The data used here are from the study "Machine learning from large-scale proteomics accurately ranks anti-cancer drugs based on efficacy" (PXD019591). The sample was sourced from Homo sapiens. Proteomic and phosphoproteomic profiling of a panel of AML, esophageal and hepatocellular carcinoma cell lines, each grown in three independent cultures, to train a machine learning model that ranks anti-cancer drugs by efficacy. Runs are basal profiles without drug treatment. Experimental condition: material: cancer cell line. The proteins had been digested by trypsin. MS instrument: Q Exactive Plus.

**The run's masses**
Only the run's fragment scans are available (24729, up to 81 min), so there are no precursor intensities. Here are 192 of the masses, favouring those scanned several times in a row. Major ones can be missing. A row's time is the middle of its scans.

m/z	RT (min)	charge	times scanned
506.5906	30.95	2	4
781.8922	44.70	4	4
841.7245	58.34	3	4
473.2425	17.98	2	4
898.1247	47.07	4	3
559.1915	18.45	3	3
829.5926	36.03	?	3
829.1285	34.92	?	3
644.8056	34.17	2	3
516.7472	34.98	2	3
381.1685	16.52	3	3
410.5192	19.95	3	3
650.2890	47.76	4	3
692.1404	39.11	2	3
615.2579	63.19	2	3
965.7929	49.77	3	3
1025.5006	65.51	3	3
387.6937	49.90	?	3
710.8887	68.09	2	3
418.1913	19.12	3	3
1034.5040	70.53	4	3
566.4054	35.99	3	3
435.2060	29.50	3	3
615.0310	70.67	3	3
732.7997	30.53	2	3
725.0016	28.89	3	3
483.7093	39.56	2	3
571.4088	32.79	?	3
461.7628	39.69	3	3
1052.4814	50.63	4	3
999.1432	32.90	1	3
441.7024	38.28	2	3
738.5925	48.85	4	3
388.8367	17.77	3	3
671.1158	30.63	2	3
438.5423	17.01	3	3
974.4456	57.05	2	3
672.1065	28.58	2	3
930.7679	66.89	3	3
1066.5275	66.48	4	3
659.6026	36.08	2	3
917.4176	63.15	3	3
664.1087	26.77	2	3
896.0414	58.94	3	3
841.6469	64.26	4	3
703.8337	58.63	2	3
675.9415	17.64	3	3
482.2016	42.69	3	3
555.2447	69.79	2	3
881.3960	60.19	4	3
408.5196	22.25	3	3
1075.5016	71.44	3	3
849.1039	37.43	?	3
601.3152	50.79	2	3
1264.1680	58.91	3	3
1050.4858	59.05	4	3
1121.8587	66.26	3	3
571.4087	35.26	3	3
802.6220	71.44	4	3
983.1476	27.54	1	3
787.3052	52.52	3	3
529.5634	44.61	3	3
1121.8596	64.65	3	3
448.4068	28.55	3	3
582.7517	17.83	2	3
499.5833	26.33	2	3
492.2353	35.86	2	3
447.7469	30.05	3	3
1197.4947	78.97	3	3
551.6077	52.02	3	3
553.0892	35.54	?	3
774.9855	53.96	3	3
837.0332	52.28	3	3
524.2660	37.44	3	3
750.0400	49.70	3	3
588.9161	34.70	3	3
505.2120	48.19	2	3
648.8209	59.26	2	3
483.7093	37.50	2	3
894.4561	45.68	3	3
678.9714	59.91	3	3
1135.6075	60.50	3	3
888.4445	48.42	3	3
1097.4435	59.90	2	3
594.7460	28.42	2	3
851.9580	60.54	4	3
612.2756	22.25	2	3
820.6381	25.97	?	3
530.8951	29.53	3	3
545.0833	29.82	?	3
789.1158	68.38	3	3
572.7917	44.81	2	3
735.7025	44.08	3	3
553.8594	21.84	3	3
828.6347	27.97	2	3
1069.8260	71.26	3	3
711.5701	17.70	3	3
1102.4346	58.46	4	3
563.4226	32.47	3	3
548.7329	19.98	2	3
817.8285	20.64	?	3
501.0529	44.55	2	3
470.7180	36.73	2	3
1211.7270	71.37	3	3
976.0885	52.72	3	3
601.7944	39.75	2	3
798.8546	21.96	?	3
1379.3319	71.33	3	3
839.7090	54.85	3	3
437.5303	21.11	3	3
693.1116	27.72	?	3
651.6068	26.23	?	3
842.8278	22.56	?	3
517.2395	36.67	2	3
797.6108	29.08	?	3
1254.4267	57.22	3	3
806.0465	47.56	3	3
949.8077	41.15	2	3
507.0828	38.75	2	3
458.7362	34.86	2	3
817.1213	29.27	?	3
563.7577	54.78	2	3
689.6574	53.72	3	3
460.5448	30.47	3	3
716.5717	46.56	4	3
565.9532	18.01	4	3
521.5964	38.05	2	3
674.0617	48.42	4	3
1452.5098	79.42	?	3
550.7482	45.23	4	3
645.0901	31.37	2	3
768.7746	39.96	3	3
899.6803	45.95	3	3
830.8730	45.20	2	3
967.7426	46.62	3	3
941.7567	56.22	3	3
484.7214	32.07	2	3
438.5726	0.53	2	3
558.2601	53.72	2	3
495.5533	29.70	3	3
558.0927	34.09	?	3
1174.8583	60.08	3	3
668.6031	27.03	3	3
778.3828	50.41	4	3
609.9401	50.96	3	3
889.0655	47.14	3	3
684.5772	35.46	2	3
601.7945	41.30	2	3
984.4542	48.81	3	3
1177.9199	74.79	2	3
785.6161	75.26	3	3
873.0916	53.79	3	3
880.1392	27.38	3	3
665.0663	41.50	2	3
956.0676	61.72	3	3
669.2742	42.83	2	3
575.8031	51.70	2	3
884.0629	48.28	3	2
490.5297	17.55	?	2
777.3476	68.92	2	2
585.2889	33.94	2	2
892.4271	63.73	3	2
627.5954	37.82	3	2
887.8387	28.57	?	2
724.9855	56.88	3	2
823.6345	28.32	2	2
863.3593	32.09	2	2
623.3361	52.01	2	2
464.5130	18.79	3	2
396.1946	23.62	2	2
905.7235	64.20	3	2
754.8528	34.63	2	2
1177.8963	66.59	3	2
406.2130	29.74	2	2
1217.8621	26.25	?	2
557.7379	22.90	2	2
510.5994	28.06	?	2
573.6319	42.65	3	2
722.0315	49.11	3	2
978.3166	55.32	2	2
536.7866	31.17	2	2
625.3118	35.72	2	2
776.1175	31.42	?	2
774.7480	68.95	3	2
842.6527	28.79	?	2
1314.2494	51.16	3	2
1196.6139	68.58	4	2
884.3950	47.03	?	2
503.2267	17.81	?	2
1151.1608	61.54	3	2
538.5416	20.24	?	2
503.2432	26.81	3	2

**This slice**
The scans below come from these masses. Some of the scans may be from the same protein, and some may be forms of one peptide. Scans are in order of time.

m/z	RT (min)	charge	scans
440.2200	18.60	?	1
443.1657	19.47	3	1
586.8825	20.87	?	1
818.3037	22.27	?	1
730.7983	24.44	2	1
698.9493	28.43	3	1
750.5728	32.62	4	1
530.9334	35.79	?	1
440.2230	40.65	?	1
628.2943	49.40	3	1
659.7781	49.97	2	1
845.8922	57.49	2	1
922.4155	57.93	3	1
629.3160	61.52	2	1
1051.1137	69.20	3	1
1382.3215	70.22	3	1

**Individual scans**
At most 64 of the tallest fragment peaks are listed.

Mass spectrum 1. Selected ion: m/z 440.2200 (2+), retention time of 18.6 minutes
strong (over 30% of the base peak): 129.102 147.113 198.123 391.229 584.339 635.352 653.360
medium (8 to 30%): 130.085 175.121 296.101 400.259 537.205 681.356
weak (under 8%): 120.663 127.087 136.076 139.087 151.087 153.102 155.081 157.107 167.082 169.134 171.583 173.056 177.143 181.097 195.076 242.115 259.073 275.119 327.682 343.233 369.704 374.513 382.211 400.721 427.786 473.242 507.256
Fragment matches:
- GP-CO internal, 127.09
- y1-H2O, 129.10
- y1-NH3, 130.09
- y1, 147.11
- GP internal, 155.08
- b2-H3PO4, 198.12
- PSG internal, 242.12
- b2, 296.10
- y3, 343.23
- b4-H3PO4, 382.21
- p-H3PO4(2+), 391.23
- y4, 400.26
- b5, 537.21
- y6, 584.34
- b7-H3PO4, 635.35
- y7-H3PO4, 653.36
Leading candidate: KS(+79.97)PSGPVK (very strong)
Protein: Ashwin (C2orf49, Q9BVC5)

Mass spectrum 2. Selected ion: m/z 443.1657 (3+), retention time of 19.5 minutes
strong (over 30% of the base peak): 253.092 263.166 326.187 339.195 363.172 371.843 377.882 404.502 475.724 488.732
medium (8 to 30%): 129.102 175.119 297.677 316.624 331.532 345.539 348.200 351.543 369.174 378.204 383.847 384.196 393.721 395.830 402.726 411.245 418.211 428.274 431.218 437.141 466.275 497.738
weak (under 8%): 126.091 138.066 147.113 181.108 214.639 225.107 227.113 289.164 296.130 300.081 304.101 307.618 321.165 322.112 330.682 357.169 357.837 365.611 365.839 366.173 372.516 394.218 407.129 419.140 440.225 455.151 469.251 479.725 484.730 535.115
Fragment matches:
- y1, 175.12
- y3(2+), 214.64
- b2, 253.09
- y4(2+), 263.17
- y5-H3PO4(2+), 297.68
- b3-H3PO4, 322.11
- y6-H3PO4(2+), 348.20
- y3-NH3, 411.25
- y3, 428.27
- b4-H3PO4, 437.14
- b4, 535.12
Leading candidate: HDS(+79.97)DTS(+79.97)PPRR (strong)
Protein: BUD13 homolog (BUD13, Q9BRD0)

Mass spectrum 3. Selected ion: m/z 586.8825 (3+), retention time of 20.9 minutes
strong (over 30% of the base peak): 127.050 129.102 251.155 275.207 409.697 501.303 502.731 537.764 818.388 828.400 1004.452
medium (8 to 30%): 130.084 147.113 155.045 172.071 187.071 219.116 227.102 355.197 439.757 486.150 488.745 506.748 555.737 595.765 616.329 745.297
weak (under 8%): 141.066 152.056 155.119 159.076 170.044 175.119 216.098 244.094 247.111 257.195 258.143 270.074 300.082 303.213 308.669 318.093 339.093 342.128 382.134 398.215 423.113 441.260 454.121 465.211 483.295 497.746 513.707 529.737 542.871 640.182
Fragment matches:
- y1-H2O, 129.10
- y1-NH3, 130.08
- y1, 147.11
- b2-NH3, 155.05
- GE-CO internal, 159.08
- b2, 172.07
- GE internal, 187.07
- PE internal, 227.10
- GEG internal, 244.09
- y4(2+), 251.16
- y2-H2O, 257.20
- EK internal, 258.14
- b3-NH3, 270.07
- y2, 275.21
- SDD-H2O internal, 300.08
- y5(2+), 308.67
- SDD internal, 318.09
- DPE internal, 342.13
- PEK internal, 355.20
- y7(2+), 409.70
- y8-H2O(2+), 465.21
- y4-H2O, 483.30
- y4, 501.30
- y9(2+), 502.73
- y11(2+), 595.77
- y5, 616.33
- y14-H3PO4(2+), 745.30
- y7, 818.39
- y9, 1004.45
Leading candidate: GNDS(+79.97)DGEGESDDPEKK (very strong)
Protein: Vacuolar protein sorting-associated protein 4B (VPS4B, O75351)

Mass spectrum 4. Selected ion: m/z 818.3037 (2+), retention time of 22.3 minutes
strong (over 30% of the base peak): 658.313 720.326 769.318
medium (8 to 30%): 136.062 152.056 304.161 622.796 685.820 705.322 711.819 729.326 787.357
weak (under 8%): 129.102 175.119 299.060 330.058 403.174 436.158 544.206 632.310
Fragment matches:
- y1, 175.12
- y2, 304.16
- y12(2+), 622.80
- y5, 658.31
- y14-H3PO4(2+), 685.82
- p-H3PO4(2+), 769.32
- y6, 787.36
Leading candidate: S(+79.97)GS(+79.97)GGGSAKEPQEER (moderate) / S(+79.97)GSGGGS(+79.97)AKEPQEER (very weak)
Protein: Serine/threonine-protein kinase WNK1 (WNK1, Q9H4A3)

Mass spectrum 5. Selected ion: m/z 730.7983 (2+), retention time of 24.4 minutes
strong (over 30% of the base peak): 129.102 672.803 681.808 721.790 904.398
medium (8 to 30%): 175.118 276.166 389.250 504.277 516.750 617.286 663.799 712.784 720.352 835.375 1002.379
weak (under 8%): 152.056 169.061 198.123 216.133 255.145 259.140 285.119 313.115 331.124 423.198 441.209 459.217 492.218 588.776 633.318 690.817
Fragment matches:
- b2-H2O, 169.06
- y1, 175.12
- SK-H2O internal, 198.12
- SK internal, 216.13
- y2-NH3, 259.14
- y2, 276.17
- b4-H2O, 313.12
- b4, 331.12
- y3, 389.25
- b5-H2O, 441.21
- b5, 459.22
- y4, 504.28
- y9-H3PO4(2+), 516.75
- y11-H3PO4(2+), 588.78
- y12-H3PO4(2+), 617.29
- y5, 633.32
- p-H3PO4(2+), 681.81
- y6, 720.35
- p-H2O(2+), 721.79
- y7, 835.38
- y8-H3PO4, 904.40
- y8, 1002.38
Leading candidate: EGGSKS(+79.97)DSEDITR (very strong)
Protein: Homeobox protein Meis1 (MEIS1, O00470)

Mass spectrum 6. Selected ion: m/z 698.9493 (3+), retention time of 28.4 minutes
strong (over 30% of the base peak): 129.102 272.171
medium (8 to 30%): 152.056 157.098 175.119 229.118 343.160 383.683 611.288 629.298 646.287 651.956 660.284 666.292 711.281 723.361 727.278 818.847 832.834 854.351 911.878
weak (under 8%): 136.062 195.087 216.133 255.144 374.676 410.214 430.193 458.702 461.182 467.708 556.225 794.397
Fragment matches: no ion series assigned
Leading candidate: no reliable match

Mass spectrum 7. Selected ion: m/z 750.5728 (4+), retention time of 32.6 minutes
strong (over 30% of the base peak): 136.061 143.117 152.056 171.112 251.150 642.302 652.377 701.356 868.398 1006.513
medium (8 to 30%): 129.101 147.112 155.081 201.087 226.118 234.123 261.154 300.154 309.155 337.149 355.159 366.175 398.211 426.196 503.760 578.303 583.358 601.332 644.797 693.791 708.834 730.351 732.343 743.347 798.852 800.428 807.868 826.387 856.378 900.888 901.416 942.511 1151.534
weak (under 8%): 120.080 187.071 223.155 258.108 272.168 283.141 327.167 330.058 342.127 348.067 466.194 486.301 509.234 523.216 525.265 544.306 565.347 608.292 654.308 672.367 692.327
Fragment matches:
- y1-H2O, 129.10
- a2, 143.12
- y1, 147.11
- b2, 171.11
- PGA internal, 226.12
- GAE internal, 258.11
- y2, 261.15
- b3, 300.15
- AEPG internal, 355.16
- y3, 398.21
- PGAEA internal, 426.20
- y9(2+), 503.76
- b6, 525.27
- y5-CH4SO, 578.30
- y5, 642.30
- b7, 654.31
- y13(2+), 708.83
- y14-H3PO4(2+), 743.35
- y15-H3PO4(2+), 807.87
- b9, 826.39
- y17-H3PO4(2+), 900.89
- y9-CH4SO, 942.51
- y9, 1006.51
Leading candidate: VAEPGAEATSSTGEES(+79.97)GSEHPPAVPM(+15.99)HNK (strong) / VAEPGAEATSSTGEESGS(+79.97)EHPPAVPM(+15.99)HNK (very weak)
Protein: Ribosomal RNA processing protein 1 homolog B (RRP1B, Q14684)

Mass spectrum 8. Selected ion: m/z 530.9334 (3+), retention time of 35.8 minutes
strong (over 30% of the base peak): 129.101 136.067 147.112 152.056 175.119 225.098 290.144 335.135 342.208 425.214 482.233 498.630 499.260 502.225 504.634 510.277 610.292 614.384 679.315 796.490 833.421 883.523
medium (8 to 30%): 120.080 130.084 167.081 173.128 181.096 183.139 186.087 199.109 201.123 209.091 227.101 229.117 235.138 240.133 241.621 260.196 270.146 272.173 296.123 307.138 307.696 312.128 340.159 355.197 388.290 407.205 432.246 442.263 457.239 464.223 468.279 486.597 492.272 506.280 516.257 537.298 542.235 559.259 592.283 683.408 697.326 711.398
Fragment matches:
- y1-H2O, 129.10
- y1-NH3, 130.08
- y1, 147.11
- SL-CO internal, 173.13
- GQ internal, 186.09
- PE-CO internal, 199.11
- SL internal, 201.12
- PE-H2O internal, 209.09
- b2, 225.10
- PE internal, 227.10
- b5(2+), 241.62
- y2, 260.20
- y5(2+), 307.70
- b3, 312.13
- b7-H2O(2+), 340.16
- y6-H3PO4(2+), 342.21
- PEK internal, 355.20
- y3, 388.29
- b4-H2O, 407.21
- b4, 425.21
- y8-H3PO4(2+), 442.26
- b5-H2O, 464.22
- PEKI internal, 468.28
- b5, 482.23
- b6-H2O, 592.28
- b6, 610.29
- y5, 614.38
- b7-H2O, 679.32
- y6-H3PO4, 683.41
- b7, 697.33
- y7-H3PO4, 796.49
- y8-H3PO4, 883.52
Leading candidate: HSSLGQSLS(+79.97)PEKIK (very strong)
Protein: Retroelement silencing factor 1 (RESF1, Q9HCM1)

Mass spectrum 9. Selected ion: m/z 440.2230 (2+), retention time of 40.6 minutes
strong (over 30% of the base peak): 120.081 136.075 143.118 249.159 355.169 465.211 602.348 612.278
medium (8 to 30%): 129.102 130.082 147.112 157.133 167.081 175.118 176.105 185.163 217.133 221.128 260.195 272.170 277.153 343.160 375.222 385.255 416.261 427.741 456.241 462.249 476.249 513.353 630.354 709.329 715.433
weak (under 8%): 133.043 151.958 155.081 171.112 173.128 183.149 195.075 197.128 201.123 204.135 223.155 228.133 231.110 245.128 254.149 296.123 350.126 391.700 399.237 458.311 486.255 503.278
Fragment matches:
- imm(F), 120.08
- y1-H2O, 129.10
- imm(C(cam)), 133.04
- a2, 143.12
- y1, 147.11
- b2, 171.11
- y6(2+), 355.17
- y4, 465.21
- y5, 612.28
- y6, 709.33
Leading candidate: GLPFGC(+57.02)TK (moderate)
Protein: Heterogeneous nuclear ribonucleoprotein F (HNRNPF, P52597), if the peptide is right

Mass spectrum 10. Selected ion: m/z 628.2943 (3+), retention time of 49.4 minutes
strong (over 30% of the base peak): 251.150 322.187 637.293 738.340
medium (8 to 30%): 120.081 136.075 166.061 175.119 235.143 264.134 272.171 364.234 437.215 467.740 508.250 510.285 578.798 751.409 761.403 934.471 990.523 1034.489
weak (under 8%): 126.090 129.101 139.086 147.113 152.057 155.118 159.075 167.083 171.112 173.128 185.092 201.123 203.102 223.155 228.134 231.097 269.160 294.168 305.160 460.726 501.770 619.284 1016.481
Fragment matches:
- imm(F), 120.08
- GT internal, 159.08
- LG internal, 171.11
- y1, 175.12
- TT-H2O internal, 185.09
- TT internal, 203.10
- a2, 223.16
- TE internal, 231.10
- b2, 251.15
- y2-NH3, 305.16
- y2, 322.19
- b3, 364.23
- y3, 437.22
- y8-H3PO4(2+), 460.73
- b9-H3PO4(2+), 467.74
- y4, 508.25
- y5-H2O, 619.28
- y5, 637.29
- y6, 738.34
- b7, 751.41
- b9-H3PO4, 934.47
- y9-H3PO4, 1034.49
Leading candidate: LHLGTTQNS(+79.97)LTEADFR (very strong)
Protein: Vacuolar protein sorting-associated protein 4B (VPS4B, O75351)

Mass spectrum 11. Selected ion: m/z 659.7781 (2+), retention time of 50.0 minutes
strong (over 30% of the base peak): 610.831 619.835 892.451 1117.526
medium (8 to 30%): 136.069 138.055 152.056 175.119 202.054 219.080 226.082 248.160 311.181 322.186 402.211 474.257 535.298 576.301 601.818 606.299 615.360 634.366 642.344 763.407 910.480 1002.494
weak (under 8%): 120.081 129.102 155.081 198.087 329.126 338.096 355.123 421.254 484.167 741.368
Fragment matches:
- imm(F), 120.08
- y1, 175.12
- y2, 322.19
- b3-H3PO4, 329.13
- y3, 421.25
- y4, 535.30
- y5, 634.37
- y6, 763.41
- y7, 892.45
- y8-H2O, 1002.49
Leading candidate: MS(+79.97)QEEVNVFR (very strong)
Protein: Probable ATP-dependent RNA helicase DDX46 (DDX46, Q7L014)

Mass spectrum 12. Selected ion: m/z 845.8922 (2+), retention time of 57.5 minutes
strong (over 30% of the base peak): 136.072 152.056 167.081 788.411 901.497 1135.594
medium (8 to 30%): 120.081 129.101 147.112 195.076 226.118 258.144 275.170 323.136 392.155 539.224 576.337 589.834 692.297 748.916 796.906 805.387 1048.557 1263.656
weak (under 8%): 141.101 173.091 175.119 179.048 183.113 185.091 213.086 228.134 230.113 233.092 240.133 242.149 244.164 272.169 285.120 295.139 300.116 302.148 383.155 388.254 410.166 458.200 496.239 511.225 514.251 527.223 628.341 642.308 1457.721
Fragment matches:
- imm(F), 120.08
- y1-H2O, 129.10
- y1, 147.11
- PD-CO internal, 185.09
- PD internal, 213.09
- PQ internal, 226.12
- b2-H3PO4, 233.09
- IQ internal, 242.15
- y2-NH3, 258.14
- y2, 275.17
- PDS internal, 300.12
- y3, 388.25
- b4-H3PO4, 458.20
- PDSTI internal, 514.25
- y5, 576.34
- PDSTIQ internal, 642.31
- b6-H3PO4, 692.30
- y7, 788.41
- p-H3PO4(2+), 796.91
- b7-H3PO4, 805.39
- y8, 901.50
- y9, 1048.56
- y10, 1135.59
- y11, 1263.66
Leading candidate: YS(+79.97)PQSFLPDSTIQK (very strong)
Protein: Retroelement silencing factor 1 (RESF1, Q9HCM1)

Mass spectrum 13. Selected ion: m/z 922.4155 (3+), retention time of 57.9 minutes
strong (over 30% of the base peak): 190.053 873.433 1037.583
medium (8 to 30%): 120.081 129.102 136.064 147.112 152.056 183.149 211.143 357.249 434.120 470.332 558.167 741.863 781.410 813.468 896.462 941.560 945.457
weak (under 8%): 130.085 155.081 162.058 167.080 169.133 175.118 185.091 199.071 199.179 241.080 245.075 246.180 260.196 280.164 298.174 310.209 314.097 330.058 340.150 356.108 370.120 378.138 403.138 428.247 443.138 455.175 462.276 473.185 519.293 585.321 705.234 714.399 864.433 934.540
Fragment matches: no ion series assigned
Leading candidate: not identified

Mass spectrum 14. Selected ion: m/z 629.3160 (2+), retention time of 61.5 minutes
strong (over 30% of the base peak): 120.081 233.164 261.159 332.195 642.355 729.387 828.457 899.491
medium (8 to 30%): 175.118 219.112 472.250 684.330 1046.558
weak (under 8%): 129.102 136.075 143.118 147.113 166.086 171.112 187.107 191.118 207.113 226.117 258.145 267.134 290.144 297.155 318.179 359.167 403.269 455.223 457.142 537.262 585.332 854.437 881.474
Fragment matches:
- imm(F), 120.08
- AV-CO internal, 143.12
- AV internal, 171.11
- y1, 175.12
- VS internal, 187.11
- FA-CO internal, 191.12
- FA internal, 219.11
- a2, 233.16
- AVS internal, 258.15
- b2, 261.16
- y2, 290.14
- FAV internal, 318.18
- b3, 332.20
- y3-H3PO4, 359.17
- y3, 457.14
- y4-H3PO4, 472.25
- y5-H3PO4, 585.33
- y6-H3PO4, 642.36
- y7-H3PO4, 729.39
- y8-H3PO4, 828.46
- y9-H3PO4, 899.49
- y10-H3PO4, 1046.56
Leading candidate: IFAVSGLIS(+79.97)DR (very strong)
Protein: E3 ubiquitin-protein ligase RNF220 (RNF220, Q5VTB9)

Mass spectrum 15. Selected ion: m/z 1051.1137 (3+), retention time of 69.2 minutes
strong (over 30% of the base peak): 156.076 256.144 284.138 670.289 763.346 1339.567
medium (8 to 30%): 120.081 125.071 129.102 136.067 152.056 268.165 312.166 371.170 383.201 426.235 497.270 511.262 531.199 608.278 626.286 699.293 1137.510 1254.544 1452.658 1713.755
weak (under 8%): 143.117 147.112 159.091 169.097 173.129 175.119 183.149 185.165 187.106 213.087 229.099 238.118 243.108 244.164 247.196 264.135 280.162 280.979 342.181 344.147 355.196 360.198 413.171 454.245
Fragment matches:
- imm(F), 120.08
- a2, 143.12
- y1, 156.08
- imm(W), 159.09
- SV-H2O internal, 169.10
- SV internal, 187.11
- QN internal, 243.11
- PW-CO internal, 256.14
- b3, 268.17
- PW internal, 284.14
- y3, 312.17
- y4, 383.20
- b4, 454.25
- y6, 511.26
- y7-H2O, 608.28
- y7, 626.29
- y13(2+), 670.29
- y8, 763.35
- y11, 1137.51
- y13, 1339.57
- y14, 1452.66
- y16, 1713.76
Leading candidate: GLPWS(+79.97)C(+57.02)SVEDVQNFLSDC(+57.02)TIHDGAAGVH (weak) / GLPWSC(+57.02)S(+79.97)VEDVQNFLSDC(+57.02)TIHDGAAGVH (weak)
Protein: Heterogeneous nuclear ribonucleoprotein F (HNRNPF, P52597)

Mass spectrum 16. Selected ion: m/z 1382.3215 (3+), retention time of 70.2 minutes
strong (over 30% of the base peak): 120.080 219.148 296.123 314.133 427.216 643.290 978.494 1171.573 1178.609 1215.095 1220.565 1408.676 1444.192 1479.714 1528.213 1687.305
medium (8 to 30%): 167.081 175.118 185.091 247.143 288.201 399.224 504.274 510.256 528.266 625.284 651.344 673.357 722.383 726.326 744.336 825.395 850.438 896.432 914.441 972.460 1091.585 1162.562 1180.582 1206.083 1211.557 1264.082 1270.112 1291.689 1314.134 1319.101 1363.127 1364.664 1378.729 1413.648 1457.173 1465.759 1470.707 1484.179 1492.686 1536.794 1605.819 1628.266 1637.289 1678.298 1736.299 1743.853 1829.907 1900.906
Fragment matches:
- imm(F), 120.08
- PS-H2O internal, 167.08
- y1, 175.12
- PS internal, 185.09
- a2, 219.15
- b2, 247.14
- y2, 288.20
- PSE-H2O internal, 296.12
- PSE internal, 314.13
- PSEI internal, 427.22
- y4, 504.27
- PSEIT internal, 528.27
- PSEITD internal, 643.29
- y5, 651.34
- b6, 673.36
- y6, 722.38
- y7, 850.44
- b9-H2O, 972.46
- y8, 978.49
- y9, 1091.59
- y22-H3PO4(2+), 1171.57
- y10, 1178.61
- y22-H2O(2+), 1211.56
- y23-H3PO4(2+), 1215.10
- y22(2+), 1220.57
- y23(2+), 1264.08
- y11, 1291.69
- y24-H2O(2+), 1319.10
- y12, 1378.73
- y27-H3PO4(2+), 1408.68
- y28-H3PO4(2+), 1444.19
- y13, 1465.76
- y29-H3PO4(2+), 1479.71
- b29(2+), 1484.18
- y14, 1536.79
- y15-H3PO4, 1605.82
- y32-H3PO4(2+), 1637.29
- y17-H3PO4, 1829.91
- y37-H3PO4(2+), 1900.91
Leading candidate: VFPSEITDTVAASTAQSPGMNLSHS(+79.97)ASSLSLQQAFSELR (strong) / VFPSEITDTVAASTAQSPGMNLS(+79.97)HSASSLSLQQAFSELR (very weak)
Protein: Serine/threonine-protein kinase WNK1 (WNK1, Q9H4A3)

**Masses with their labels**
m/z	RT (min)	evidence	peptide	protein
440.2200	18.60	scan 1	KS(+79.97)PSGPVK	C2orf49
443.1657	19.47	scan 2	HDS(+79.97)DTS(+79.97)PPRR	BUD13
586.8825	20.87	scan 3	GNDS(+79.97)DGEGESDDPEKK	VPS4B
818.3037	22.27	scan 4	S(+79.97)GS(+79.97)GGGSAKEPQEER (site uncertain)	WNK1
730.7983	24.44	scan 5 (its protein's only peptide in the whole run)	EGGSKS(+79.97)DSEDITR	MEIS1 (rests on one peptide)
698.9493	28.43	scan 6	unknown	-
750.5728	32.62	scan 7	VAEPGAEATSSTGEES(+79.97)GSEHPPAVPM(+15.99)HNK (site uncertain)	RRP1B
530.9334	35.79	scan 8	HSSLGQSLS(+79.97)PEKIK	RESF1
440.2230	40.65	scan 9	GLPFGC(+57.02)TK (uncertain)	HNRNPF, if the peptide is right
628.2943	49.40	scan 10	LHLGTTQNS(+79.97)LTEADFR	VPS4B
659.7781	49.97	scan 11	MS(+79.97)QEEVNVFR	DDX46
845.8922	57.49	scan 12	YS(+79.97)PQSFLPDSTIQK	RESF1
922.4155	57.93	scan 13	unknown	-
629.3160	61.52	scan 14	IFAVSGLIS(+79.97)DR	RNF220
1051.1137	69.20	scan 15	GLPWS(+79.97)C(+57.02)SVEDVQNFLSDC(+57.02)TIHDGAAGVH (site uncertain)	HNRNPF
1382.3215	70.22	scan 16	VFPSEITDTVAASTAQSPGMNLSHS(+79.97)ASSLSLQQAFSELR (site uncertain)	WNK1

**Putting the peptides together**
- Scans 3 and 10: 2 peptides of Vacuolar protein sorting-associated protein 4B (VPS4B, O75351). These scans cover residues 99-114 and 312-327 of its 444 residues.
- Scans 4 and 16: 2 peptides of Serine/threonine-protein kinase WNK1 (WNK1, Q9H4A3). These scans cover residues 183-197 and 1273-1311 of its 2382 residues.
- Scans 8 and 12: 2 peptides of Retroelement silencing factor 1 (RESF1, Q9HCM1). These scans cover residues 220-233 and 1350-1363 of its 1747 residues.